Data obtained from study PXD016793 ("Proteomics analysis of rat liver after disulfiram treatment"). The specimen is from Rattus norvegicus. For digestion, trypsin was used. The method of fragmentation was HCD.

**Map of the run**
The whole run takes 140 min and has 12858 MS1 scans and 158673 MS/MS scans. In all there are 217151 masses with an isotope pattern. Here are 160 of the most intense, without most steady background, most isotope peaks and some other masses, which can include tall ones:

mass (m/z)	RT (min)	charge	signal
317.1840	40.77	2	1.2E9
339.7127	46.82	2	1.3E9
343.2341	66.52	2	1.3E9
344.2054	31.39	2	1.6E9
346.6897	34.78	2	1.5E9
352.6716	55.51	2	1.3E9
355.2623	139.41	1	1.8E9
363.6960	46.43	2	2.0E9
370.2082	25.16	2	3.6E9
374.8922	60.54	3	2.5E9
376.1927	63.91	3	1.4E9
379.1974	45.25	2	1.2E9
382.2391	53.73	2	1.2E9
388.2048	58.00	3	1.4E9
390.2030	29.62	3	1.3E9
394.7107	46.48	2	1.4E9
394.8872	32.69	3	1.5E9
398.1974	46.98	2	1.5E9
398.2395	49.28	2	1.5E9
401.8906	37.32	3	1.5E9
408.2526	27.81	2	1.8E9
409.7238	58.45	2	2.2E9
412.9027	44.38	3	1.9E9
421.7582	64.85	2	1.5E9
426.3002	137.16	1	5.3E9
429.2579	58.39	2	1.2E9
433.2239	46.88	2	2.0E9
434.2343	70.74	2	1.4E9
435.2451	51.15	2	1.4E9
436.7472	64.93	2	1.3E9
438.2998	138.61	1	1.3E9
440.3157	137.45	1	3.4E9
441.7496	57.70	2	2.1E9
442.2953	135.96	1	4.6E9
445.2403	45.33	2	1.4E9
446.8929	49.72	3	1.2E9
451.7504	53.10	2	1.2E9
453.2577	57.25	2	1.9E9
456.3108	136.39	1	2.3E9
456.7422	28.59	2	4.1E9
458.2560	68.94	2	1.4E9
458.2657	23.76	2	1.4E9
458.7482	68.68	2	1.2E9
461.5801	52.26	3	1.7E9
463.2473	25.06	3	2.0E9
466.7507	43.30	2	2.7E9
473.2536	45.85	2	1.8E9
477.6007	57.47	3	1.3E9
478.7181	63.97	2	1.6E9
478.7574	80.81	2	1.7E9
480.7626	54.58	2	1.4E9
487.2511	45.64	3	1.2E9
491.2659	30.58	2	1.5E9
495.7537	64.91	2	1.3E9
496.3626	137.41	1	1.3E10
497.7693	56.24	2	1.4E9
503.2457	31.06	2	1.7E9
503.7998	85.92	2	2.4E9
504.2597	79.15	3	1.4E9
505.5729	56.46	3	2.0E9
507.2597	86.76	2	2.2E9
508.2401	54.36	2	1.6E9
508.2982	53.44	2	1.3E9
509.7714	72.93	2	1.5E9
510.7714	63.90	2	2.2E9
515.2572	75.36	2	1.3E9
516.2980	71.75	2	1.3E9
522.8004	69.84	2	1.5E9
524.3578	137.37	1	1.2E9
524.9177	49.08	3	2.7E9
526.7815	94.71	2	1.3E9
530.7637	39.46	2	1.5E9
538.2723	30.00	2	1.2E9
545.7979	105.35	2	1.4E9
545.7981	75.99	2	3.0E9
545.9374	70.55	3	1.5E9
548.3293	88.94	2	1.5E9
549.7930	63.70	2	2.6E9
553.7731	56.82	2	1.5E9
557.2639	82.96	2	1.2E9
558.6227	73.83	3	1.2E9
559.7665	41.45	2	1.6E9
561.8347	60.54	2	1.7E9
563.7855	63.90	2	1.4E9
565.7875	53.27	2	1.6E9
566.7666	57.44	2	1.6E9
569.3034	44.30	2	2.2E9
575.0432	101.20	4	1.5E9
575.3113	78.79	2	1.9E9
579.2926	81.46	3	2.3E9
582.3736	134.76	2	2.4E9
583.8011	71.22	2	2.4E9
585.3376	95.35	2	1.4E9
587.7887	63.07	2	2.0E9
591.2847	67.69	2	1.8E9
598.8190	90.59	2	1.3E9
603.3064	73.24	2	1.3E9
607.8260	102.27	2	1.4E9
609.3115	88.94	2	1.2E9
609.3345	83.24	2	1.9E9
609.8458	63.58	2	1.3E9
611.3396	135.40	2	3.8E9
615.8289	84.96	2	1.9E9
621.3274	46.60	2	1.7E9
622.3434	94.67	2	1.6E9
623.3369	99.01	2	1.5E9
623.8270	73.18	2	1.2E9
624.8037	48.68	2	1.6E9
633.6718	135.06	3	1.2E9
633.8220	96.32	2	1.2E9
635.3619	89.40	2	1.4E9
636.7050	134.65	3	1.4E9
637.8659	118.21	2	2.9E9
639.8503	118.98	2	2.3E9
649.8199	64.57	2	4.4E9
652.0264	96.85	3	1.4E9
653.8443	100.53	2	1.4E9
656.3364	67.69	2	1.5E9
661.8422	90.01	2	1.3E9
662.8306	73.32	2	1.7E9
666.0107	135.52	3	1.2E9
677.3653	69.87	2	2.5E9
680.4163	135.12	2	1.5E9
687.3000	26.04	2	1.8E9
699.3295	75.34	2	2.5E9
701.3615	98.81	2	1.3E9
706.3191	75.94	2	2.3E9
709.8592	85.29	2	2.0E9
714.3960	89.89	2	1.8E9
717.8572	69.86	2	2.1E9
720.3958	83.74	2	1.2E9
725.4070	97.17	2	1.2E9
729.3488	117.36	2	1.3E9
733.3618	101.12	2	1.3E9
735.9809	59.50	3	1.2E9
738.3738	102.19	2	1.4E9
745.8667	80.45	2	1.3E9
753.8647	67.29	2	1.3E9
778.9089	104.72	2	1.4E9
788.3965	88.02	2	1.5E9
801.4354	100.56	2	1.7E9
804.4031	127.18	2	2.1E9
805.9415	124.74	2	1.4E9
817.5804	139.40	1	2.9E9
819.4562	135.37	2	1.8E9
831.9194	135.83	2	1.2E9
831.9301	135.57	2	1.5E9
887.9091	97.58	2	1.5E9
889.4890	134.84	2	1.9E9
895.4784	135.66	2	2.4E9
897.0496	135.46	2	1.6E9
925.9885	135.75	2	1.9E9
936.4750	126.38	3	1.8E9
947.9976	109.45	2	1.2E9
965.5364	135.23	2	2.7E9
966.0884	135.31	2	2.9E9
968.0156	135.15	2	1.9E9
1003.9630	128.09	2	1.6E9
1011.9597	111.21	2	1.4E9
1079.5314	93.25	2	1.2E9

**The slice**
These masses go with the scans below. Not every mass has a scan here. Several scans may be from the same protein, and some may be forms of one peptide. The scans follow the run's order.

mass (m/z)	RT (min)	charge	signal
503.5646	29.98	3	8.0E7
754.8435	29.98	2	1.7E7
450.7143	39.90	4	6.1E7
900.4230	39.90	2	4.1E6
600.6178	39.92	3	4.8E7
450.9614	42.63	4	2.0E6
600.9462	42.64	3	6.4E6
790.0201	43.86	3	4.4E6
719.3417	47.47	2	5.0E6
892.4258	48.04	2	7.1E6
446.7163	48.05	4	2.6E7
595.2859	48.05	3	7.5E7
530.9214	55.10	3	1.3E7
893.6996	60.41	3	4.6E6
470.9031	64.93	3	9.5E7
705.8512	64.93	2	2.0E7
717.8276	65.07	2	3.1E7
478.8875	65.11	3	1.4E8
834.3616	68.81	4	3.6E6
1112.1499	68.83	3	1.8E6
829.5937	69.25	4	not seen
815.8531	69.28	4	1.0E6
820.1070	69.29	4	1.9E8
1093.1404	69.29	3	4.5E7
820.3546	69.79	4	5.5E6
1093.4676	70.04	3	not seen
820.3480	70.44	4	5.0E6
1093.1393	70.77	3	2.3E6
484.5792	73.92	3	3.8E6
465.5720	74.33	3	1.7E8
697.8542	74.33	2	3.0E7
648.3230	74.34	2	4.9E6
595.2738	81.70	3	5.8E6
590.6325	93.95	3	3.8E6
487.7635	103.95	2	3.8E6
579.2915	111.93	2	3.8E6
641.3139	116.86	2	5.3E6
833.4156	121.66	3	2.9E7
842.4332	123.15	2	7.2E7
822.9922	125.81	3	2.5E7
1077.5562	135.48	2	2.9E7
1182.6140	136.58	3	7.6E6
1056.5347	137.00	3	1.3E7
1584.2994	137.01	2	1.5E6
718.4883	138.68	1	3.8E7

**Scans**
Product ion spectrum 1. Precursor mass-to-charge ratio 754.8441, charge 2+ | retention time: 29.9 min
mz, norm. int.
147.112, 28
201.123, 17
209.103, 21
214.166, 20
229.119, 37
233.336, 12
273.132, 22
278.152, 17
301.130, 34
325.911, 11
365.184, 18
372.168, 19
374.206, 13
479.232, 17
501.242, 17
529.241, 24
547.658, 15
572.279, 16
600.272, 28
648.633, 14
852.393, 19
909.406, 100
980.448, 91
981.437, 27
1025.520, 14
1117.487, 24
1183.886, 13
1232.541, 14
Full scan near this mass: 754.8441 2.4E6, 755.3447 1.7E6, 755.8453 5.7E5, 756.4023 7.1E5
Assignment: VEYHAGGSTQNSMK
Estimated confidence: firm
Source protein: Adenosine kinase (Adk, Q64640)
Peak assignments:
147.112 y1+
201.123 a2+
209.103 internal HA
229.119 b2+
273.132 internal YH-CO
278.152 y2+
301.130 internal YH
365.184 y3+
372.168 internal YHA
479.232 y4+
501.242 a4+
529.241 b4+
572.279 a5+
600.272 b5+
852.393 y8+
909.406 y9+
980.448 y10+
1117.487 y11+

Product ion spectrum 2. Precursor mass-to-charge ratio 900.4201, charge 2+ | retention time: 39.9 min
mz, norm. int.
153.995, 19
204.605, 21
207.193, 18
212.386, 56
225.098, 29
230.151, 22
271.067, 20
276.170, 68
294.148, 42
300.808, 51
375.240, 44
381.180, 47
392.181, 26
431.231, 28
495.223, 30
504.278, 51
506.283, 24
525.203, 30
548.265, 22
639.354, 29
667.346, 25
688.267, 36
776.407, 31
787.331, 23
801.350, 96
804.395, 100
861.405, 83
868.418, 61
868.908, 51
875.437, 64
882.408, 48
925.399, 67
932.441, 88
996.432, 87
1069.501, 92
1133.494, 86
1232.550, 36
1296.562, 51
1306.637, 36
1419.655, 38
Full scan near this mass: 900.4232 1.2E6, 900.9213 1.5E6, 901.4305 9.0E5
Assignment: FKVEYHAGGSTQNSM[+15.9949]K
Estimated confidence: firm
Source protein: Adenosine kinase (Adk, Q64640)
Peak assignments:
230.151 y2-CH4SO+
276.170 b2+
294.148 y2+
375.240 b3+
381.180 y3+
392.181 internal VEY
495.223 y4+
504.278 b4+
667.346 b5+
776.407 a6+
804.395 b6+
861.405 y9-CH4SO+
868.418 parent-CH4SO++
875.437 b7+
925.399 y9+
932.441 y10-CH4SO+
996.432 y10+
1069.501 y11-CH4SO+
1133.494 y11+
1296.562 y12+
1419.655 b13+

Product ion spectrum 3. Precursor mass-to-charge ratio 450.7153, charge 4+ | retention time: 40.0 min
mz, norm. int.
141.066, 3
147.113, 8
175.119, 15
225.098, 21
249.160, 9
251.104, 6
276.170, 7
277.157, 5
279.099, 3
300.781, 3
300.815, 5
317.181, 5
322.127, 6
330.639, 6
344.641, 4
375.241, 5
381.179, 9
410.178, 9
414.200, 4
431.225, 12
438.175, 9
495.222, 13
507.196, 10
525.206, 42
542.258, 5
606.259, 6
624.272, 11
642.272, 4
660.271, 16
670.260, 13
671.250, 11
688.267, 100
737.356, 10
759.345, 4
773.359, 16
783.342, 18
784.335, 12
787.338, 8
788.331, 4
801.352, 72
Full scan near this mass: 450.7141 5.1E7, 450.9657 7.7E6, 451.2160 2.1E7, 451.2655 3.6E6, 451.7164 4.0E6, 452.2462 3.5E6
Same neutral mass as scan 2, in a different charge state and at about the same time. Shared peaks include that scan's b2+, b3+, y3+ and y4+.
Assignment: FKVEYHAGGSTQNSM[+15.9949]K
Estimated confidence: good
Source protein: Adenosine kinase (Adk, Q64640)
Peak assignments:
147.113 y1+
276.170 b2+
317.181 y3-CH4SO+
375.241 b3+
381.179 y3+
431.225 y4-CH4SO+
495.222 y4+
606.259 y5-NH3+

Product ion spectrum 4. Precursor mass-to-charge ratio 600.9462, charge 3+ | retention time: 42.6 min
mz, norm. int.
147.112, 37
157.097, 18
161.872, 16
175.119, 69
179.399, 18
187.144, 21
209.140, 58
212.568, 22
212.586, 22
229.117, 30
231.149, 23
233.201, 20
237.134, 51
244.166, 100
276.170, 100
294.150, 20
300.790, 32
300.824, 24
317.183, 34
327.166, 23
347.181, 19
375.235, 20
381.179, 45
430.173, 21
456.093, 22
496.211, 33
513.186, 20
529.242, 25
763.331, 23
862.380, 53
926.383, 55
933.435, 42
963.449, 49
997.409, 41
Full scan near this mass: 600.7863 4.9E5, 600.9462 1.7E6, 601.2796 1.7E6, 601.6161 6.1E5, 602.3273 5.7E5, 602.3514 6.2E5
Relative to scan 3, this peptide measures about 0.98 Da heavier. Shared peaks include that scan's b2+, b3+, y1+ and y3+. Shifted by that mass: scan 3's y4+ to 496.211.
Assignment: FKVEYHAGGSTQN[+0.9840]SM[+15.9949]K
Estimated confidence: good
Source protein: Adenosine kinase (Adk, Q64640)
Peak assignments:
147.112 y1+
276.170 b2+
294.150 y2+
317.183 y3-CH4SO+
375.235 b3+
381.179 y3+
430.173 internal EYH
496.211 y4+
529.242 internal VEYH
763.331 y14++
926.383 y9+
997.409 y10+

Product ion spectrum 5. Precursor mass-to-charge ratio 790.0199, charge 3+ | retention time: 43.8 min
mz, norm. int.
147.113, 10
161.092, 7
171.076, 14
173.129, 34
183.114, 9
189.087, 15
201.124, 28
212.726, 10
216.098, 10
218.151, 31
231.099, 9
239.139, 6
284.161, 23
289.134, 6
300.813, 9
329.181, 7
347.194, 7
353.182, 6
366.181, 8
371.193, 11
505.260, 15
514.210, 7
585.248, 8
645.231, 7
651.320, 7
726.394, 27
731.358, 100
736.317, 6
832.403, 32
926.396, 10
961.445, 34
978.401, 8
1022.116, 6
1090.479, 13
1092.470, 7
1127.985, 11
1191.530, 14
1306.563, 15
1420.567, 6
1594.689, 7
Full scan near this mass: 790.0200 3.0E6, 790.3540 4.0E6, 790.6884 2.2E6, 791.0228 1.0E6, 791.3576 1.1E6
Assignment: LSTSQDAAC[+57.0215]KDTEETPESAEAK
Estimated confidence: firm
Source protein: Protein phosphatase 6, regulatory subunit 3 (Ppp6r3, A0ABK0LZ23)
Peak assignments:
147.113 y1+
161.092 internal ST-CO
171.076 internal ST-H2O
173.129 a2+
183.114 b2-H2O+
189.087 internal ST
201.124 b2+
216.098 internal SQ
218.151 y2+
231.099 internal TE
284.161 b3-H2O+
289.134 internal C[+57.0215]K
329.181 y3-H2O+
347.194 y3+
366.181 y7++
371.193 b4-H2O+
505.260 y5+
585.248 internal PESAEA
731.358 y7+
832.403 y8+
926.396 y17++
961.445 y9+
1090.479 y10+
1127.985 y21++
1191.530 y11+
1306.563 y12+
1594.689 y14+

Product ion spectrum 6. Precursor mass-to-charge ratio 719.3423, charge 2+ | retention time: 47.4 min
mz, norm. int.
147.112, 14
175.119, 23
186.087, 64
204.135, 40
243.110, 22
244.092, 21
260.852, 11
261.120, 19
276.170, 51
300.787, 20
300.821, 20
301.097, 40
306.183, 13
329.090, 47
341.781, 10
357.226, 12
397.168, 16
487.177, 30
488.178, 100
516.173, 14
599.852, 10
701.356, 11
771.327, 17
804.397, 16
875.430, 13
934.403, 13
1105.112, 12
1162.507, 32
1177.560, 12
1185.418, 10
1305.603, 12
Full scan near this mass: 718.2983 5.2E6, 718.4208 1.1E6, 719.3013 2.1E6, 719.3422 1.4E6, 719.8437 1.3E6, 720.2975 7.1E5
Compared with scan 2, this peptide measures about 362.16 Da lighter. Shared peaks include scan 2's b2+, b6+ and b7+. Moved by the same mass: that scan's y11+ to 771.327 (y8+ here), y12+ to 934.403 (y9+ here).
Assignment: FKVEYHAGGSTQN
Estimated confidence: firm
Source protein: Adenosine kinase (Adk, Q64640)
Peak assignments:
186.087 internal AGG
243.110 y2-H2O+
244.092 y2-NH3+
261.120 y2+
276.170 b2+
357.226 b3-H2O+
771.327 y8+
804.397 b6+
875.430 b7+
934.403 y9+
1162.507 y11+
1177.560 b11+
1305.603 b12+

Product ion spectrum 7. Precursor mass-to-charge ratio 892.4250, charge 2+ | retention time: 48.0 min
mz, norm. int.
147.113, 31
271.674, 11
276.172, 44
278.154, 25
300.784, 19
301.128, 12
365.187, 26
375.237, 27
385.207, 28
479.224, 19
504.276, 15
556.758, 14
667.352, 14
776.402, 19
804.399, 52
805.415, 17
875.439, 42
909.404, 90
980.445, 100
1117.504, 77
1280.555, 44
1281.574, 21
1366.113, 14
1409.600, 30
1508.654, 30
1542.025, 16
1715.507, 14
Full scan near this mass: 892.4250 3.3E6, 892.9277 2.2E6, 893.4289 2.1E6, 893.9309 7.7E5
Relative to scan 2, the neutral mass is about 15.99 Da lighter. The peaks in common include that scan's b2+, b3+, b4+, b5+, b6+ and b7+. Moved by the same mass: scan 2's y2+ to 278.154, y3+ to 365.187, y4+ to 479.224, y9+ to 909.404, y10+ to 980.445.
Assignment: FKVEYHAGGSTQNSMK
Estimated confidence: firm
Source protein: Adenosine kinase (Adk, Q64640)
Peak assignments:
147.113 y1+
276.172 b2+
278.154 y2+
301.128 internal YH
365.187 y3+
375.237 b3+
479.224 y4+
504.276 b4+
667.352 b5+
776.402 a6+
804.399 b6+
875.439 b7+
909.404 y9+
980.445 y10+
1117.504 y11+
1280.555 y12+
1409.600 y13+
1508.654 y14+

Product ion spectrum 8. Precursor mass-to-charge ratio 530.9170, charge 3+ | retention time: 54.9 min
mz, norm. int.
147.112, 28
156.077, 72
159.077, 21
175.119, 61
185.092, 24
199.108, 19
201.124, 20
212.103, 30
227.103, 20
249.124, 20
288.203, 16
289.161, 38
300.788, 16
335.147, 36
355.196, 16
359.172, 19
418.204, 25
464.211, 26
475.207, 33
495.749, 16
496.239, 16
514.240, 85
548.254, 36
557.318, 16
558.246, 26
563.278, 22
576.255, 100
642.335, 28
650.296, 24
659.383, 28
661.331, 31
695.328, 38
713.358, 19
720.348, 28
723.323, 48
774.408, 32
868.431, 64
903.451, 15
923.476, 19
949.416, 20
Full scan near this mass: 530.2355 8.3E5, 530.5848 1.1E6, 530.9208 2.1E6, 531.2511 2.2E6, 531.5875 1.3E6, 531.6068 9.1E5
Assignment: RTGC[+57.0215]TFPEKPNFH
Estimated confidence: good
Source protein: a variant or close relative of Adenosine kinase (Adk, Q64640)
Peak assignments:
156.077 y1+
355.196 internal PEK
359.172 internal PNF
475.207 b4+
514.240 y4+
558.246 b5-H2O+
576.255 b5+
642.335 y5+
695.328 a6+
713.358 internal PEKPNF
723.323 b6+
868.431 y7+
949.416 b8+

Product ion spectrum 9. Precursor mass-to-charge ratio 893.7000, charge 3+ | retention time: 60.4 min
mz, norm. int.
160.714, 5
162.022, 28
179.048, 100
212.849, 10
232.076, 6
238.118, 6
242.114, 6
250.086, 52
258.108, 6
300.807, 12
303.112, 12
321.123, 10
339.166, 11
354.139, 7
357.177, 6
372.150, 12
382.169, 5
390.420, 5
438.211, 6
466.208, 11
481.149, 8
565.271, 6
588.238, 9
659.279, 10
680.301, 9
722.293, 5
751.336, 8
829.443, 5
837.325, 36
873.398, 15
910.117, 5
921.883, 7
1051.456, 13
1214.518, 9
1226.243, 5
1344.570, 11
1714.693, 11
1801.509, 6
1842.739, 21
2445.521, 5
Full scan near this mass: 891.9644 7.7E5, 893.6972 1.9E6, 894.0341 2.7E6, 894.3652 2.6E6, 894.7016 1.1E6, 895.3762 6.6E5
Assignment: AADAHVDAHYYEQNEQPTGTC[+57.0215]AAC[+57.0215]
Estimated confidence: firm
Source protein: Adenosine kinase (Adk, Q64640)
Peak assignments:
179.048 y1+
232.076 y2-H2O+
250.086 y2+
258.108 b3+
303.112 y3-H2O+
321.123 y3+
354.139 internal EQN-H2O
357.177 internal PTGT
372.150 internal EQN
438.211 a5+
466.208 b5+
481.149 y4+
565.271 b6+
680.301 b7+
751.336 b8+
837.325 y8+
921.883 b16++
1051.456 b10+
1214.518 b11+
1714.693 b15+
1842.739 b16+

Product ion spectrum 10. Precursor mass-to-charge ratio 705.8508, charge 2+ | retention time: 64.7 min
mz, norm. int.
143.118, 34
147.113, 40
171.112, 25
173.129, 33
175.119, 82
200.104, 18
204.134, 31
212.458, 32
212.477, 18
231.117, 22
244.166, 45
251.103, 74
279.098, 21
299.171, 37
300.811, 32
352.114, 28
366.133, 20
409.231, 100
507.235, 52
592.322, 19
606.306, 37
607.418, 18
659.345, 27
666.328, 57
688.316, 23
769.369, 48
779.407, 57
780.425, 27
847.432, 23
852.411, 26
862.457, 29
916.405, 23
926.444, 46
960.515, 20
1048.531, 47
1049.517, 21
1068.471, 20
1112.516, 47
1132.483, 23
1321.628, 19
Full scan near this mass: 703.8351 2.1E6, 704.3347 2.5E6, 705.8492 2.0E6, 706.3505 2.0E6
Assignment: VAQWM[+15.9949]IQEPHR
Estimated confidence: firm
Source protein: Adenosine kinase (Adk, Q64640)
Peak assignments:
143.118 a2+
171.112 b2+
175.119 y1+
299.171 b3+
409.231 y3+
666.328 y5+
779.407 y6+
926.444 y7+
1048.531 y8-CH4SO+
1112.516 y8+

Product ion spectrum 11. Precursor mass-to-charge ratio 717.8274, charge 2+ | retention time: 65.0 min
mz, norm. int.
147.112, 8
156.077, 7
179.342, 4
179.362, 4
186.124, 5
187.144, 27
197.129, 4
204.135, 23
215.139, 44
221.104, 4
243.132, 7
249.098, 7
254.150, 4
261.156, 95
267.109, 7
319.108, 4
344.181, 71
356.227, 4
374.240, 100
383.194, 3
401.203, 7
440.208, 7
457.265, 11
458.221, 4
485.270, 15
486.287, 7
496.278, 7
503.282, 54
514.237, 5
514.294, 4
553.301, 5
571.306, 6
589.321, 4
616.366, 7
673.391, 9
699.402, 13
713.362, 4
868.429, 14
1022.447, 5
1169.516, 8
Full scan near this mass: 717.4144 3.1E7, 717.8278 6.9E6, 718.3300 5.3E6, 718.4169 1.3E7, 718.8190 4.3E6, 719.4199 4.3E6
Relative to scan 8, the neutral mass is about 156.09 Da lighter. Shared peaks include that scan's y1+, y4+ and y7+.
Assignment: TGC[+57.0215]TFPEKPNFH
Estimated confidence: good
Source protein: a variant or close relative of Adenosine kinase (Adk, Q64640)
Peak assignments:
156.077 y1+
319.108 b3+
514.237 y4+
868.429 y7+

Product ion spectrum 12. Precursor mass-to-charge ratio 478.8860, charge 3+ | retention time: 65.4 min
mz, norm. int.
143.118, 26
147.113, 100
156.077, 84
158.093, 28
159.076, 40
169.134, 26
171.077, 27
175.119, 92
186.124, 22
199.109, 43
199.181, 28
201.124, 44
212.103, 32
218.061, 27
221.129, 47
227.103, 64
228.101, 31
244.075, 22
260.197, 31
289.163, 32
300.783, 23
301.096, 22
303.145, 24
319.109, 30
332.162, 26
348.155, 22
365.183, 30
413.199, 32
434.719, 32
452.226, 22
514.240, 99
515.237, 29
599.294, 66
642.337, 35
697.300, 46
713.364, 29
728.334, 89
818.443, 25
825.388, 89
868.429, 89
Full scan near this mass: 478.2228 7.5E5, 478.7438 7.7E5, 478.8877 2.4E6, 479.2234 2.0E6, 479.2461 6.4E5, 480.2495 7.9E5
Same neutral mass as scan 11, at another charge and at about the same time. Shared peaks include scan 11's b3+, y1+, y4+ and y7+.
Assignment: TGC[+57.0215]TFPEKPNFH
Estimated confidence: firm
Source protein: a variant or close relative of Adenosine kinase (Adk, Q64640)
Peak assignments:
156.077 y1+
159.076 b2+
301.096 b3-H2O+
303.145 y2+
319.109 b3+
434.719 y7++
514.240 y4+
642.337 y5+
713.364 internal PEKPNF
868.429 y7+

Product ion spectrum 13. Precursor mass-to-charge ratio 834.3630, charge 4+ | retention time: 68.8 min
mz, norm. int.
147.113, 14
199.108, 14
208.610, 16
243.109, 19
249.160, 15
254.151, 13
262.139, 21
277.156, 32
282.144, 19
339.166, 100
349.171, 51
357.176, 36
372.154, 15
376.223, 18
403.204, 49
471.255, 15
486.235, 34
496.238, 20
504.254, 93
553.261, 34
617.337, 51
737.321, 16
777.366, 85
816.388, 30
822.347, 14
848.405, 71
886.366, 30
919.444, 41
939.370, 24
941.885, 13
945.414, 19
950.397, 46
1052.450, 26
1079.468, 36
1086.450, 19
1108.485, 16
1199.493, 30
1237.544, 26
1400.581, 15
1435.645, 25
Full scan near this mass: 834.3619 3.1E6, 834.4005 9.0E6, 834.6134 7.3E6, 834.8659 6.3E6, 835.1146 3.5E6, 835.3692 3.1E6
Assignment: AADAH[+57.0215]VDAHYYEQNEQPTGTC[+57.0215]AAC[+57.0215]ITGGNR
Estimated confidence: speculative
Source protein: Adenosine kinase (Adk, Q64640), if the peptide is right
Peak assignments:
199.108 internal PT
243.109 internal QN
357.176 internal PTGT
372.154 internal EQN
403.204 y4+
486.235 y5-H2O+
504.254 y5+
617.337 y6+
737.321 b7+
777.366 y7+
848.405 y8+
886.366 b15++
919.444 y9+
941.885 b16-NH3++
945.414 b9+
950.397 b16++
1079.468 y10+
1108.485 b10+
1199.493 b21-H2O++
1237.544 y12+
1400.581 b12+
1435.645 y14+

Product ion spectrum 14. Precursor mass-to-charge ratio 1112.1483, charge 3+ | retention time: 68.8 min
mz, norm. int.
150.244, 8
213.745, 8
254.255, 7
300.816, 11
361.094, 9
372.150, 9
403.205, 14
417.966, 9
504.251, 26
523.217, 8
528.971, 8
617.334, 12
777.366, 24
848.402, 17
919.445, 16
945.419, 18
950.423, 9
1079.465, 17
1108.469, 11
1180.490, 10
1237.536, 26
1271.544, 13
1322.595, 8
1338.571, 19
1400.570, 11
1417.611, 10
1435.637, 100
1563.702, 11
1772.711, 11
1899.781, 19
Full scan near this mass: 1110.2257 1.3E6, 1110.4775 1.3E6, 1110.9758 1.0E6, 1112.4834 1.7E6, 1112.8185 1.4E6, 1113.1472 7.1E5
Assignment: [+57.0215]-AADAHVDAHYYEQNEQPTGTC[+57.0215]AAC[+57.0215]ITGGNR
Estimated confidence: speculative
Also possible: AADAH[+57.0215]VDAHYYEQNEQPTGTC[+57.0215]AAC[+57.0215]ITGGNR - speculative; AADAHVDAH[+57.0215]YYEQNEQPTGTC[+57.0215]AAC[+57.0215]ITGGNR - speculative
Source protein: Adenosine kinase (Adk, Q64640), if the peptide is right
Peak assignments, assuming the first:
372.150 internal EQN
403.205 y4+
504.251 y5+
523.217 b5+
617.334 y6+
777.366 y7+
848.402 y8+
919.445 y9+
945.419 b9+
1079.465 y10+
1108.469 b10+
1237.536 y12+
1271.544 b11+
1338.571 y13+
1400.570 b12+
1417.611 y14-H2O+
1435.637 y14+
1563.702 y15+
1899.781 b16+

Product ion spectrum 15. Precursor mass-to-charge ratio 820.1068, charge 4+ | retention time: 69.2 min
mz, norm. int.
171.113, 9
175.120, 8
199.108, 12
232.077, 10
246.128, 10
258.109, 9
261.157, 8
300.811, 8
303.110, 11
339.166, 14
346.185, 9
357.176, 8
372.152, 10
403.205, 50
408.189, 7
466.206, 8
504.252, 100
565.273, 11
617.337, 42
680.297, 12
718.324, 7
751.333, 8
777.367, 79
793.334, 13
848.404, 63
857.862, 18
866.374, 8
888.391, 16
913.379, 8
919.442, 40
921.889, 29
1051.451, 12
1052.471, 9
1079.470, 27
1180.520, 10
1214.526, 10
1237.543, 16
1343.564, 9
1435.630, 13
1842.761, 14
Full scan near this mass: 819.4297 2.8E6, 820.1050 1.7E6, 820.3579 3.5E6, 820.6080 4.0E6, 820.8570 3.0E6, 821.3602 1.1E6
Compared with scan 9, this peptide measures about 598.32 Da heavier. The peaks in common include scan 9's b5+, b6+, b7+, b8+, b10+, b11+, b16+ and b16++. Shifted by that mass: that scan's y1+ to 777.367 (y7+ here), y2+ to 848.404 (y8+ here), y3+ to 919.442 (y9+ here), y4+ to 1079.470 (y10+ here), y8+ to 1435.630 (y14+ here).
Assignment: AADAHVDAHYYEQNEQPTGTC[+57.0215]AAC[+57.0215]ITGGNR
Estimated confidence: firm
Source protein: Adenosine kinase (Adk, Q64640)
Peak assignments:
171.113 internal PT-CO
175.120 y1+
199.108 internal PT
232.077 internal C[+57.0215]A
258.109 b3+
303.110 internal C[+57.0215]AA
346.185 y3+
357.176 internal PTGT
372.152 internal EQN
403.205 y4+
466.206 b5+
504.252 y5+
565.273 b6+
617.337 y6+
680.297 b7+
718.324 y14++
751.333 b8+
777.367 y7+
793.334 b14++
848.404 y8+
857.862 b15++
888.391 b9+
913.379 b16-NH3++
919.442 y9+
921.889 b16++
1051.451 b10+
1079.470 y10+
1180.520 y11+
1214.526 b11+
1237.543 y12+
1343.564 b12+
1435.630 y14+
1842.761 b16+

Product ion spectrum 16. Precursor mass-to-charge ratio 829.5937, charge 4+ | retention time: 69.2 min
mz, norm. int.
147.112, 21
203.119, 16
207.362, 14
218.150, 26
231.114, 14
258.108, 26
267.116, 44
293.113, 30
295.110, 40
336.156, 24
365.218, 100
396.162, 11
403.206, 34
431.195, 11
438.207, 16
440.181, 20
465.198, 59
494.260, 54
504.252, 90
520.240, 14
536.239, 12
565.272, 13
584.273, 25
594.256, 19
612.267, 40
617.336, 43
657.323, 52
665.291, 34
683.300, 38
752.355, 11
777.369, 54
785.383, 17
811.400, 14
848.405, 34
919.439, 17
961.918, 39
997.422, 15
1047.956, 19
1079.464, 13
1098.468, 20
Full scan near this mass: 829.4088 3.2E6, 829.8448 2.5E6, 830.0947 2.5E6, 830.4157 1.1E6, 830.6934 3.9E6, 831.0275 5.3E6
Assignment: AADAHVDAHYYEQNEQPTGTC[+57.0215]AAC[+57.0215]ITGGNR plus a calcium ion in place of two protons (+37.947 Da), site not determined
Estimated confidence: tentative
Source protein: Adenosine kinase (Adk, Q64640), if the peptide is right
Peak assignments:
258.108 b3+
403.206 y4+
504.252 y5+
565.272 b6+
617.336 y6+
777.369 y7+
848.405 y8+
919.439 y9+
1079.464 y10+

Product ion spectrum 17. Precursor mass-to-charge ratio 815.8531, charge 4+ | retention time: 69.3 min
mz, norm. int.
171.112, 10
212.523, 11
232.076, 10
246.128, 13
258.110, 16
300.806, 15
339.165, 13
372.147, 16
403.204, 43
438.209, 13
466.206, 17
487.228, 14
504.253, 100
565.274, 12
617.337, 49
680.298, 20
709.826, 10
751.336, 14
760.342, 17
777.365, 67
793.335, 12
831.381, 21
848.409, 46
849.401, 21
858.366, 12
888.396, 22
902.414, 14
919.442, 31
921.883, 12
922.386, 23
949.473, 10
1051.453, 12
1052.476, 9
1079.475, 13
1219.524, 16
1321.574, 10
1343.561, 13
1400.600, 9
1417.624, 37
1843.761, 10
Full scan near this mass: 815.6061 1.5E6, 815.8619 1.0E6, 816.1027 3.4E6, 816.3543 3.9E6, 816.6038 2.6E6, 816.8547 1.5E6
Assignment: unknown

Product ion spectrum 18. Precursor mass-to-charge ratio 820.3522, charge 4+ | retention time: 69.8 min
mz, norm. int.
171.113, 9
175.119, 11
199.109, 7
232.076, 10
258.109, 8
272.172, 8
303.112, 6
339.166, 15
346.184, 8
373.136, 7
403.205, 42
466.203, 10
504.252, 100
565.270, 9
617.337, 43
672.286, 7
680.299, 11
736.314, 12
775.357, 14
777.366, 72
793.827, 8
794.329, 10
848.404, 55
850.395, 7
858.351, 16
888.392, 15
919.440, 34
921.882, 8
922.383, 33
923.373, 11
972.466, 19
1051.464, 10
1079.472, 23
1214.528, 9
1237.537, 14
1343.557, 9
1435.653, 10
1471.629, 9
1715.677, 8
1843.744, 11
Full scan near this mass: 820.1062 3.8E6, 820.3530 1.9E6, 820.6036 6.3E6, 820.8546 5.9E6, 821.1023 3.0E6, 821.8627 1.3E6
Compared with scan 15, this peptide measures about 0.98 Da heavier. Shared peaks include that scan's y5+, y6+, y7+, y8+, y9+, y10+, y12+ and y14+. Shifted by that mass, divided by the ion's charge: scan 15's b14++ to 793.827, b15++ to 858.351, b16+ to 1843.744, b16++ to 922.383.
Assignment: AADAHVDAHYYEQN[+0.9840]EQPTGTC[+57.0215]AAC[+57.0215]ITGGNR
Estimated confidence: firm
Source protein: Adenosine kinase (Adk, Q64640)
Peak assignments:
171.113 internal PT-CO
175.119 y1+
199.109 internal PT
232.076 internal C[+57.0215]A
258.109 b3+
303.112 internal C[+57.0215]AA
346.184 y3+
373.136 internal EQN[+0.9840]
403.205 y4+
466.203 b5+
504.252 y5+
565.270 b6+
617.337 y6+
672.286 b12++
680.299 b7+
736.314 b13++
777.366 y7+
793.827 b14++
794.329 b14++ isotope
848.404 y8+
858.351 b15++
888.392 b9+
919.440 y9+
922.383 b16++
1051.464 b10+
1079.472 y10+
1214.528 b11+
1237.537 y12+
1343.557 b12+
1435.653 y14+
1471.629 b13+
1715.677 b15+
1843.744 b16+

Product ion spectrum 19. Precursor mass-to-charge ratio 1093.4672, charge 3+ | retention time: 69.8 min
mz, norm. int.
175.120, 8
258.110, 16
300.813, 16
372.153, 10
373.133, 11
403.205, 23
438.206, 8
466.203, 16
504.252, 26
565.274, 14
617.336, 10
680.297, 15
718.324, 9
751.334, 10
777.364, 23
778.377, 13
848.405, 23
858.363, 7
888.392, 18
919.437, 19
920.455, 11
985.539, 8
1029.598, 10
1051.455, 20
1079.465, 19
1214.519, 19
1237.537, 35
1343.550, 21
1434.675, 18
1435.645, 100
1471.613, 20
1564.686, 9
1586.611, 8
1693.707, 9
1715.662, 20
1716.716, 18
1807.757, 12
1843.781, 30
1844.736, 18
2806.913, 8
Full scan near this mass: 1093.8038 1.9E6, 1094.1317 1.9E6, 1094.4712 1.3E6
Assignment: AADAHVDAHYYEQN[+0.9840]EQPTGTC[+57.0215]AAC[+57.0215]ITGGNR
Estimated confidence: tentative
Also possible: AADAHVDAHYYEQNEQ[+0.9840]PTGTC[+57.0215]AAC[+57.0215]ITGGNR - tentative
Source protein: Adenosine kinase (Adk, Q64640)
Peak assignments, assuming the first:
175.120 y1+
258.110 b3+
373.133 internal EQN[+0.9840]
403.205 y4+
438.206 a5+
466.203 b5+
504.252 y5+
565.274 b6+
617.336 y6+
680.297 b7+
718.324 y14++
751.334 b8+
777.364 y7+
848.405 y8+
858.363 b15++
888.392 b9+
919.437 y9+
1051.455 b10+
1079.465 y10+
1214.519 b11+
1237.537 y12+
1343.550 b12+
1435.645 y14+
1471.613 b13+
1715.662 b15+
1807.757 y17+
1843.781 b16+

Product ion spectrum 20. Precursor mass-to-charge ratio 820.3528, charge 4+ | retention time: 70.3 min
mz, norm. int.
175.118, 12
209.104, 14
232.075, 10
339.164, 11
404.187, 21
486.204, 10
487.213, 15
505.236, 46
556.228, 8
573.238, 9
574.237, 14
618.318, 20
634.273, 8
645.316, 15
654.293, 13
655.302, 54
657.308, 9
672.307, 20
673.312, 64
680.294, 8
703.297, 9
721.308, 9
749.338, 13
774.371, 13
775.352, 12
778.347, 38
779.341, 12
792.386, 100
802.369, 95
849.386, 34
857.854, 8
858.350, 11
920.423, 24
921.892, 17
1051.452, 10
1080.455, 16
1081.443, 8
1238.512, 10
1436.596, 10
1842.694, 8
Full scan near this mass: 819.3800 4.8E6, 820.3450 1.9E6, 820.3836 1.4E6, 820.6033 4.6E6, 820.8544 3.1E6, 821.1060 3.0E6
Same precursor as scan 18. A modification may sit on another residue here, which would move the fragments between the two sites. Recurring here: that scan's b7+, b10+ and y1+.
Assignment: AADAHVDAHYYEQNEQPTGTC[+57.0215]AAC[+57.0215]ITGGN[+0.9840]R
Estimated confidence: good
Source protein: Adenosine kinase (Adk, Q64640)
Peak assignments:
175.118 y1+
404.187 y4+
505.236 y5+
618.318 y6+
680.294 b7+
778.347 y7+
849.386 y8+
857.854 b15++
858.350 b15++ isotope
920.423 y9+
921.892 b16++
1051.452 b10+
1080.455 y10+
1238.512 y12+

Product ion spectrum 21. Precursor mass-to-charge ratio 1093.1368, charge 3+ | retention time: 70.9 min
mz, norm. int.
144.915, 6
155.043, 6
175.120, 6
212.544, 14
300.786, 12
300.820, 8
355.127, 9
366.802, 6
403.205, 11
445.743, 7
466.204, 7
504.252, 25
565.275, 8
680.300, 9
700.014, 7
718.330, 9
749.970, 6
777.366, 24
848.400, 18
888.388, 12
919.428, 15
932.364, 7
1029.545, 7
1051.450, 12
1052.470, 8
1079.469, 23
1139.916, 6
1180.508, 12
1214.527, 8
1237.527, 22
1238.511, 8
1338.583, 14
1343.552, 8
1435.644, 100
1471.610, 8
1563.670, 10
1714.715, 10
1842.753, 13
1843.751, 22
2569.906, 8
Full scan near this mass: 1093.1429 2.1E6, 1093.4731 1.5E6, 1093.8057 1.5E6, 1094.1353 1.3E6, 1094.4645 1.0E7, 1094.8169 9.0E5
Same neutral mass as scan 15, in a different charge state, but 2 min later. The peaks in common include that scan's y7+, y8+, y9+, y10+, y11+, y12+, y14+ and y14++.
Assignment: AADAHVDAHYYEQNEQPTGTC[+57.0215]AAC[+57.0215]ITGGNR
Estimated confidence: firm
Source protein: Adenosine kinase (Adk, Q64640)
Peak assignments:
175.120 y1+
403.205 y4+
466.204 b5+
504.252 y5+
565.275 b6+
680.300 b7+
718.330 y14++
777.366 y7+
848.400 y8+
888.388 b9+
919.428 y9+
1051.450 b10+
1079.469 y10+
1180.508 y11+
1214.527 b11+
1237.527 y12+
1338.583 y13+
1343.552 b12+
1435.644 y14+
1471.610 b13+
1563.670 y15+
1714.715 b15+
1842.753 b16+
1843.751 b16+ isotope

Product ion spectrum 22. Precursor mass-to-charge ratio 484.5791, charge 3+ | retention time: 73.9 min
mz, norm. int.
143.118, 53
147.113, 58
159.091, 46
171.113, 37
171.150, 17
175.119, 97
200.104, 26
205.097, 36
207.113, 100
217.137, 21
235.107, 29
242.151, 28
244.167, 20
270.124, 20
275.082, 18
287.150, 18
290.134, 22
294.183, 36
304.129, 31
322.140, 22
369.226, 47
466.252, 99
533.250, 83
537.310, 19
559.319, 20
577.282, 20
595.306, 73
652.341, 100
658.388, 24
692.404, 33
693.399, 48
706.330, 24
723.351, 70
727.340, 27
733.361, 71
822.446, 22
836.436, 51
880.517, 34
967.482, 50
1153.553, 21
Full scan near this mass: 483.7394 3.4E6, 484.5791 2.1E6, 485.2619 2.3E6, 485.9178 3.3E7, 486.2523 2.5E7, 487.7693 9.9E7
Compared with scan 10, the neutral mass is about 41.03 Da heavier. The peaks in common include scan 10's b2+ and y1+. Shifted by that mass: that scan's y7+ to 967.482, y8+ to 1153.553.
Assignment: VAQWMIQEPH[+57.0215]R
Estimated confidence: fair
Source protein: Adenosine kinase (Adk, Q64640), if the peptide is right
Peak assignments:
143.118 a2+
159.091 imm. W
171.113 b2+
175.119 y1+
466.252 y3+
577.282 y8++
706.330 y5-NH3+
723.351 y5+
836.436 y6+
967.482 y7+
1153.553 y8+

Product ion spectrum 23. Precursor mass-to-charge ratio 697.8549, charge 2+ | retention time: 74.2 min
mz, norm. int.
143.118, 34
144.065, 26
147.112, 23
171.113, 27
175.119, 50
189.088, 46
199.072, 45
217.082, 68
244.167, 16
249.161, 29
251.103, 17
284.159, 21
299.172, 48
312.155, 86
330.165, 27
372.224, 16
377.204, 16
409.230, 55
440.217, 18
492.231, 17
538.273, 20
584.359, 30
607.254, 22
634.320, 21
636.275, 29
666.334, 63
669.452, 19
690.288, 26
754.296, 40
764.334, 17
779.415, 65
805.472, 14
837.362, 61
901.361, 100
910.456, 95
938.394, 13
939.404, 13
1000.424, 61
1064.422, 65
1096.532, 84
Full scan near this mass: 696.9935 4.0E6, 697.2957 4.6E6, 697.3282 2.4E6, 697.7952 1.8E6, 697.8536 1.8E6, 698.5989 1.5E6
Compared with scan 10, this peptide measures about 15.99 Da lighter. Shared peaks include that scan's b2+, b3+, y1+, y3+, y5+ and y6+. Moved by the same mass: scan 10's y7+ to 910.456, y8+ to 1096.532.
Assignment: VAQWMIQEPHR
Estimated confidence: firm
Source protein: Adenosine kinase (Adk, Q64640)
Peak assignments:
143.118 a2+
171.113 b2+
175.119 y1+
299.172 b3+
409.230 y3+
538.273 y4+
666.334 y5+
779.415 y6+
910.456 y7+
1096.532 y8+
Probably mixed in: DTLYFM[+15.9949]DDTEK (2+), giving y1+ 147.112, b2+ 217.082, b3+ 330.165, y3+ 377.204, y4+ 492.231, y5+ 607.254, y6+ 754.296, y7+ 901.361, y8+ 1064.422

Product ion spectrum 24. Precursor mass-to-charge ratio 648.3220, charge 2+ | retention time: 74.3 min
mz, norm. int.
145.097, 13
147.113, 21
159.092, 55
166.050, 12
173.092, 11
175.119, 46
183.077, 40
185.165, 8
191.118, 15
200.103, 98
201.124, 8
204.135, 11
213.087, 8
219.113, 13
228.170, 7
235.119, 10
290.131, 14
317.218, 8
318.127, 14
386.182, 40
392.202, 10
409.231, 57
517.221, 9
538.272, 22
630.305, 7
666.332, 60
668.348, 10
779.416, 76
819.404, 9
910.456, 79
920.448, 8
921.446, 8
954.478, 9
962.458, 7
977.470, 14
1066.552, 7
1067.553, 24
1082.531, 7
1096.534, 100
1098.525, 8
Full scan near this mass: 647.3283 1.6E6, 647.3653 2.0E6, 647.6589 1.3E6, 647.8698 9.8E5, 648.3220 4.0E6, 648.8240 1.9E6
Relative to scan 23, this peptide measures about 99.07 Da lighter. The two peak together, so the shorter may have broken off the longer in the ion source. The peaks in common include that scan's y1+, y3+, y4+, y5+, y6+, y7+ and y8+. Shifted by that mass: that scan's b3+ to 200.103 (b2+ here).
Assignment: AQWMIQEPHR
Estimated confidence: firm
Source protein: Adenosine kinase (Adk, Q64640)
Peak assignments:
159.092 imm. W
175.119 y1+
183.077 b2-NH3+
200.103 b2+
235.119 internal PH
290.131 internal WM-CO
318.127 internal WM
386.182 b3+
392.202 y3-NH3+
409.231 y3+
517.221 b4+
538.272 y4+
630.305 b5+
666.332 y5+
779.416 y6+
910.456 y7+
1096.534 y8+

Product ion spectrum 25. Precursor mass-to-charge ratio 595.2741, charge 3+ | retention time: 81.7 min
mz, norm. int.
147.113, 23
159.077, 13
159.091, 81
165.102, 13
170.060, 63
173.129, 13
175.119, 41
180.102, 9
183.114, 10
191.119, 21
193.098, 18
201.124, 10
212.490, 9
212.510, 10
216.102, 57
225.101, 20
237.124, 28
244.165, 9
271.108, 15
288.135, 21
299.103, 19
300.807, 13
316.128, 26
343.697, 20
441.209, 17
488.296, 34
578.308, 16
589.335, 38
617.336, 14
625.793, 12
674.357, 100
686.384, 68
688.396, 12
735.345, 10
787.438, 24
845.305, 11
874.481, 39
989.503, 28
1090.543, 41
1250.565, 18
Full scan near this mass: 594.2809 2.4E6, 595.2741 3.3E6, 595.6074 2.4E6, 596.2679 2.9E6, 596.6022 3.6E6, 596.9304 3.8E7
Assignment: WEAFC[+57.0215]TDSLGEANKR
Estimated confidence: firm
Source protein: Protein phosphatase 6, regulatory subunit 3 (Ppp6r3, A0ABK0LZ23)
Peak assignments:
159.091 imm. W
173.129 internal SL-CO
175.119 y1+
183.114 internal SL-H2O
201.124 internal SL
288.135 a2+
316.128 b2+
488.296 y4+
617.336 y5+
625.793 y11++
674.357 y6+
787.438 y7+
874.481 y8+
989.503 y9+
1090.543 y10+
1250.565 y11+

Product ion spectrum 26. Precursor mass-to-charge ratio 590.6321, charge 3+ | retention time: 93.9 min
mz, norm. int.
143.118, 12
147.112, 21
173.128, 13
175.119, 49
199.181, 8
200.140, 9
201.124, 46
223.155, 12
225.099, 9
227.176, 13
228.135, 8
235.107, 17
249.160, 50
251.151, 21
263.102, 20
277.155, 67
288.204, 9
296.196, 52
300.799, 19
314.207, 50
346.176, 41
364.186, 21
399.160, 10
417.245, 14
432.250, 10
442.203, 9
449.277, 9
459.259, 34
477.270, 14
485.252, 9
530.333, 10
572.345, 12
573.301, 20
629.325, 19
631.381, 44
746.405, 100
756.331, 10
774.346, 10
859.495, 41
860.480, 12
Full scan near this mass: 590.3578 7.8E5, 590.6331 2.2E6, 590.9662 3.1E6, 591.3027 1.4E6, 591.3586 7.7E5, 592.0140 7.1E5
Assignment: FDLHSSSHIDTLLER
Estimated confidence: firm
Source protein: Protein phosphatase 6, regulatory subunit 3 (Ppp6r3, A0ABK0LZ23)
Peak assignments:
175.119 y1+
235.107 a2+
263.102 b2+
399.160 internal HSSS
417.245 y3+
530.333 y4+
629.325 y11++
631.381 y5+
746.405 y6+
756.331 b7-H2O+
774.346 b7+
859.495 y7+

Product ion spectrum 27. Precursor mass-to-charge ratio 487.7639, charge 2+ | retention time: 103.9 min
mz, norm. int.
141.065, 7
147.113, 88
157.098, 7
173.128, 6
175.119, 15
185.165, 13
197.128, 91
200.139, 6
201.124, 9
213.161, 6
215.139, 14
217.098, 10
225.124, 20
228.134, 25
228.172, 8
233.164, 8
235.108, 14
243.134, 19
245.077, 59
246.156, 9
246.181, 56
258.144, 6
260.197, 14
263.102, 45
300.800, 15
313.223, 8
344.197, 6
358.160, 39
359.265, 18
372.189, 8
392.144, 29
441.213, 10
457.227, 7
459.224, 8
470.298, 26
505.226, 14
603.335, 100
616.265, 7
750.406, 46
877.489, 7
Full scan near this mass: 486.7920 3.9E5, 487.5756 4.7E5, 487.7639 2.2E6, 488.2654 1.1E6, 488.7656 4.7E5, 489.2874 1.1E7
Assignment: [-18.0106]-ELFDELVK
Estimated confidence: fair
Source protein: Adenosine kinase (Adk, Q64640), if the peptide is right
Peak assignments:
147.113 y1+
185.165 internal LV-CO
197.128 a2+
213.161 internal LV
215.139 internal EL-CO
225.124 b2+
228.172 y2-H2O+
235.108 internal FD-CO
243.134 internal EL
245.077 internal DE
246.181 y2+
263.102 internal FD
344.197 a3+
358.160 internal DEL
359.265 y3+
372.189 b3+
392.144 internal FDE
457.227 internal DELV
470.298 y4-H2O+
505.226 internal LFDE
603.335 y5+
616.265 b5+
750.406 y6+

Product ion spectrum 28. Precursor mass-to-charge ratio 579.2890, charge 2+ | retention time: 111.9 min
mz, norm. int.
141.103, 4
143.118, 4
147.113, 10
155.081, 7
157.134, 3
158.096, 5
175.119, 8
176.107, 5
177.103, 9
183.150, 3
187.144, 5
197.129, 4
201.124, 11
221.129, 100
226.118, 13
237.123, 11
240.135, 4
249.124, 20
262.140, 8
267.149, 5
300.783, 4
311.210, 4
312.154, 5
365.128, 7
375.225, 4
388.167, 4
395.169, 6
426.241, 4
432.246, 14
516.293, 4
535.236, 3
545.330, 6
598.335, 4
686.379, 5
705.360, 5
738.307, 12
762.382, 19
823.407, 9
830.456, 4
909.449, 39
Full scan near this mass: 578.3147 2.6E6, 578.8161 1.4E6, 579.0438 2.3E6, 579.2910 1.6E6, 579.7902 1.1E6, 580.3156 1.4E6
Assignment: TFFGC[+57.0215]IGIDK
Estimated confidence: firm
Source protein: Adenosine kinase (Adk, Q64640)
Peak assignments:
147.113 y1+
221.129 a2+
249.124 b2+
262.140 y2+
365.128 internal FGC[+57.0215]
375.225 y3+
388.167 internal GC[+57.0215]IG
432.246 y4+
545.330 y5+
705.360 y6+
762.382 y7+
909.449 y8+

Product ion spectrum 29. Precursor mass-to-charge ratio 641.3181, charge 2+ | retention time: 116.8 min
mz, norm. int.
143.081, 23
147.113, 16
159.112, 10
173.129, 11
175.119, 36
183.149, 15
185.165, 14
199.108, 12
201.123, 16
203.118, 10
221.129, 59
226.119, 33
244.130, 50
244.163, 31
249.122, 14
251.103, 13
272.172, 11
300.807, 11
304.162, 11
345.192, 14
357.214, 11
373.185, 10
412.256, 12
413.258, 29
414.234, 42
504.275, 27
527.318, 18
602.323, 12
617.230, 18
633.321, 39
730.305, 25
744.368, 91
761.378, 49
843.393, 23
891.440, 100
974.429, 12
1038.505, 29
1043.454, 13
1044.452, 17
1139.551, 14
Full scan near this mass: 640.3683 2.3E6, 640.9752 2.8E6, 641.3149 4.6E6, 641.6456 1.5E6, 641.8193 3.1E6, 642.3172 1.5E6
Assignment: AATFFGC[+57.0215]IGID[-18.0106]K
Estimated confidence: tentative
Source protein: Adenosine kinase (Adk, Q64640), if the peptide is right
Peak assignments:
143.081 b2+
147.113 y1+
221.129 internal TF-CO
226.119 b3-H2O+
244.130 b3+
249.122 internal TF
357.214 y3+
373.185 b4-H2O+
414.234 y4+
527.318 y5+
744.368 y7+
891.440 y8+
1038.505 b10+
1139.551 y10+

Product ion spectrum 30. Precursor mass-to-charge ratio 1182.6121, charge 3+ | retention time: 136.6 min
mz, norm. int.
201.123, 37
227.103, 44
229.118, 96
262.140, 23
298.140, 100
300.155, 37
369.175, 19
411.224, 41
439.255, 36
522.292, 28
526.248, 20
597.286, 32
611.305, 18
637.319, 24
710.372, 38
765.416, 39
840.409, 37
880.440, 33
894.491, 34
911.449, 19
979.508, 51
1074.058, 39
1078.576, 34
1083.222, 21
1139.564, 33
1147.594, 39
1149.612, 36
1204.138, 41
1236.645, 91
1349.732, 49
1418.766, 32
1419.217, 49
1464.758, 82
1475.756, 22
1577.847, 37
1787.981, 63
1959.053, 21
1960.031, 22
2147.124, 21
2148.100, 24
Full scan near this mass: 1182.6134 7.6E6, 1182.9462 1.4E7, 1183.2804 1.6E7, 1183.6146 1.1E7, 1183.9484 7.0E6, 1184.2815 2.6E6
Assignment: VEAPEALSENVLFGMGNPLLDISAVVDKDFLDK
Estimated confidence: firm
Source protein: Adenosine kinase (Adk, Q64640)
Peak assignments:
201.123 a2+
227.103 internal PE
229.118 b2+
262.140 y2+
298.140 internal EAP
300.155 b3+
369.175 internal APEA
411.224 internal PEAL
439.255 internal PLLD
522.292 y4+
526.248 b5+
597.286 b6+
637.319 y5+
710.372 b7+
765.416 y6+
880.440 y7+
894.491 y16++
979.508 y8+
1074.058 y20++
1078.576 y9+
1139.564 b11+
1147.594 y21++
1149.612 y10+
1204.138 y22++
1236.645 y11+
1349.732 y12+
1464.758 y13+
1577.847 y14+
1787.981 y16+
1959.053 y18+
2147.124 y20+

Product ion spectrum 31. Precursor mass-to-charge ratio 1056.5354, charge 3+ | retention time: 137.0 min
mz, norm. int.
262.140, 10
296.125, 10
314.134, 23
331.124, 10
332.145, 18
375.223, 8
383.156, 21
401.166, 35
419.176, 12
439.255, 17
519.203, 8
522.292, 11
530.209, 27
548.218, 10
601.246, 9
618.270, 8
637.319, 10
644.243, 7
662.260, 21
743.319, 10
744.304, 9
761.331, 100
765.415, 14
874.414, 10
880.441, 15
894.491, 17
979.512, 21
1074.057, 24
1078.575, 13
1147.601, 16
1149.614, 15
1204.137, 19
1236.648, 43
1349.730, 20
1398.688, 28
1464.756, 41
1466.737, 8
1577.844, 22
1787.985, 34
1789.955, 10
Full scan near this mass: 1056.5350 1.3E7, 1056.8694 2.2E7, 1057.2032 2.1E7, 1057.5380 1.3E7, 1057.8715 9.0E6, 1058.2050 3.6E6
Assignment: [+42.0106]-TSTSENVLFGMGNPLLDISAVVDKDFLDK
Estimated confidence: firm
Source protein: a variant or close relative of Adenosine kinase (Adk, Q64640)
Peak assignments:
262.140 y2+
314.134 b3-H2O+
331.124 internal SEN
332.145 b3+
375.223 y3+
401.166 b4-H2O+
419.176 b4+
439.255 internal PLLD
522.292 y4+
530.209 b5-H2O+
548.218 b5+
637.319 y5+
662.260 b6+
743.319 b7-H2O+
744.304 b7-NH3+
761.331 b7+
765.415 y6+
874.414 b8+
880.441 y7+
894.491 y16++
979.512 y8+
1074.057 y20++
1078.575 y9+
1149.614 y10+
1204.137 y22++
1236.648 y11+
1349.730 y12+
1464.756 y13+
1577.844 y14+
1787.985 y16+

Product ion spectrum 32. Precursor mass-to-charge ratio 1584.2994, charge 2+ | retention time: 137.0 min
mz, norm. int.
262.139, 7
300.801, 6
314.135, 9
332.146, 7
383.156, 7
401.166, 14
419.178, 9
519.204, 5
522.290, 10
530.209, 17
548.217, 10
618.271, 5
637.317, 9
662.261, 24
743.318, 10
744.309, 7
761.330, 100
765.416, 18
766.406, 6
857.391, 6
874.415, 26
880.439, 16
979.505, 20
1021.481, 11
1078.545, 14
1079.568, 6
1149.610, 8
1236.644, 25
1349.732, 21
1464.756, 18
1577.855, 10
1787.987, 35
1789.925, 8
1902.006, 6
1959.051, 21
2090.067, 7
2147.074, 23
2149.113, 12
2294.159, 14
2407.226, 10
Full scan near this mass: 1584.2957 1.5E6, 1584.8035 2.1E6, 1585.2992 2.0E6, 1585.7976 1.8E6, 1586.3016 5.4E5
The same neutral mass as scan 31, at another charge and at about the same time. Shared peaks include scan 31's y7+, y8+, y10+, y11+, y12+, y13+, y14+ and y16+.
Assignment: [+42.0106]-TSTSENVLFGMGNPLLDISAVVDKDFLDK
Estimated confidence: firm
Source protein: a variant or close relative of Adenosine kinase (Adk, Q64640)
Peak assignments:
262.139 y2+
314.135 b3-H2O+
332.146 b3+
401.166 b4-H2O+
419.178 b4+
522.290 y4+
530.209 b5-H2O+
548.217 b5+
637.317 y5+
662.261 b6+
743.318 b7-H2O+
744.309 b7-NH3+
761.330 b7+
765.416 y6+
857.391 b8-NH3+
874.415 b8+
880.439 y7+
979.505 y8+
1021.481 b9+
1149.610 y10+
1236.644 y11+
1349.732 y12+
1464.756 y13+
1577.855 y14+
1787.987 y16+
1902.006 y17+
1959.051 y18+
2090.067 y19+
2147.074 y20+
2294.159 y21+
2407.226 y22+

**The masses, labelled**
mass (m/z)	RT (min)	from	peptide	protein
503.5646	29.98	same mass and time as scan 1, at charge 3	VEYHAGGSTQNSMK	Adk
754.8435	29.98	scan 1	VEYHAGGSTQNSMK	Adk
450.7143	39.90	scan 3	FKVEYHAGGSTQNSM[+15.9949]K	Adk
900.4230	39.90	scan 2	FKVEYHAGGSTQNSM[+15.9949]K	Adk
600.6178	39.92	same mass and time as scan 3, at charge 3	FKVEYHAGGSTQNSM[+15.9949]K	Adk
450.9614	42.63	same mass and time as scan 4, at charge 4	FKVEYHAGGSTQN[+0.9840]SM[+15.9949]K	Adk
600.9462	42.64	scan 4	FKVEYHAGGSTQN[+0.9840]SM[+15.9949]K	Adk
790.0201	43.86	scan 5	LSTSQDAAC[+57.0215]KDTEETPESAEAK	Ppp6r3
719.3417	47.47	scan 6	FKVEYHAGGSTQN	Adk
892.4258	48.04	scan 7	FKVEYHAGGSTQNSMK	Adk
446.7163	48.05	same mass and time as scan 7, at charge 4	FKVEYHAGGSTQNSMK	Adk
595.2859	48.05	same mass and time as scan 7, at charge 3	FKVEYHAGGSTQNSMK	Adk
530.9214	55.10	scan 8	RTGC[+57.0215]TFPEKPNFH	a variant or close relative of Adk
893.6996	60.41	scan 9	AADAHVDAHYYEQNEQPTGTC[+57.0215]AAC[+57.0215]	Adk
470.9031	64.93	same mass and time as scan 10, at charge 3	VAQWM[+15.9949]IQEPHR	Adk
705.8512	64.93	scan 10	VAQWM[+15.9949]IQEPHR	Adk
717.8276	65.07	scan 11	TGC[+57.0215]TFPEKPNFH	a variant or close relative of Adk
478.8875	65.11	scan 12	TGC[+57.0215]TFPEKPNFH	a variant or close relative of Adk
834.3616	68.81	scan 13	AADAH[+57.0215]VDAHYYEQNEQPTGTC[+57.0215]AAC[+57.0215]ITGGNR (only a guess)	Adk, if the peptide is right
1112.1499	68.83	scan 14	[+57.0215]-AADAHVDAHYYEQNEQPTGTC[+57.0215]AAC[+57.0215]ITGGNR (only a guess)	Adk, if the peptide is right
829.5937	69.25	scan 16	AADAHVDAHYYEQNEQPTGTC[+57.0215]AAC[+57.0215]ITGGNR with a calcium ion in place of two protons (+37.947 Da) (unlocalised) (only a guess)	Adk, if the peptide is right
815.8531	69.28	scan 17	not assigned	-
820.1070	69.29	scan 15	AADAHVDAHYYEQNEQPTGTC[+57.0215]AAC[+57.0215]ITGGNR	Adk
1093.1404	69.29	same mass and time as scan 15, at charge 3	AADAHVDAHYYEQNEQPTGTC[+57.0215]AAC[+57.0215]ITGGNR	Adk
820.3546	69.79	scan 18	AADAHVDAHYYEQN[+0.9840]EQPTGTC[+57.0215]AAC[+57.0215]ITGGNR	Adk
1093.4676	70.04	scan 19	AADAHVDAHYYEQN[+0.9840]EQPTGTC[+57.0215]AAC[+57.0215]ITGGNR (site uncertain)	Adk
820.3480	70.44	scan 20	AADAHVDAHYYEQNEQPTGTC[+57.0215]AAC[+57.0215]ITGGN[+0.9840]R	Adk
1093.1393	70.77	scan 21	AADAHVDAHYYEQNEQPTGTC[+57.0215]AAC[+57.0215]ITGGNR	Adk
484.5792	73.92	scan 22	VAQWMIQEPH[+57.0215]R (uncertain)	Adk, if the peptide is right
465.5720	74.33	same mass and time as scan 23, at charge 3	VAQWMIQEPHR	Adk
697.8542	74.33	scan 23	VAQWMIQEPHR	Adk
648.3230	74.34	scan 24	AQWMIQEPHR	Adk
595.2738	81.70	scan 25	WEAFC[+57.0215]TDSLGEANKR	Ppp6r3
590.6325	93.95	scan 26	FDLHSSSHIDTLLER	Ppp6r3
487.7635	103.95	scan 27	[-18.0106]-ELFDELVK (uncertain)	Adk, if the peptide is right
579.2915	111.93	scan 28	TFFGC[+57.0215]IGIDK	Adk
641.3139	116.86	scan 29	AATFFGC[+57.0215]IGID[-18.0106]K (uncertain)	Adk, if the peptide is right
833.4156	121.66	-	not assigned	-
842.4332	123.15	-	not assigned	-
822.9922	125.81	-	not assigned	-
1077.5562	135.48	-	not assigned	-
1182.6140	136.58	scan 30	VEAPEALSENVLFGMGNPLLDISAVVDKDFLDK	Adk
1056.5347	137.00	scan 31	[+42.0106]-TSTSENVLFGMGNPLLDISAVVDKDFLDK	a variant or close relative of Adk
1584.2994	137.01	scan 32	[+42.0106]-TSTSENVLFGMGNPLLDISAVVDKDFLDK	a variant or close relative of Adk
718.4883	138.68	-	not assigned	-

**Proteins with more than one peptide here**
- Scans 1, 2, 3, 4, 6, 7, 8, 9, 10, 11, 12, 15, 18, 19, 20, 21, 23, 24, 28, 30, 31 and 32: 12 peptides of Adenosine kinase (Adk, Q64640) or of its close relatives. Scans 13, 14, 16, 22, 27 and 29 may belong here too.
- Scans 5, 25 and 26: 3 peptides of Protein phosphatase 6, regulatory subunit 3 (Ppp6r3, A0ABK0LZ23). These scans cover residues 5-19, 496-510 and 828-849 of its 879 residues.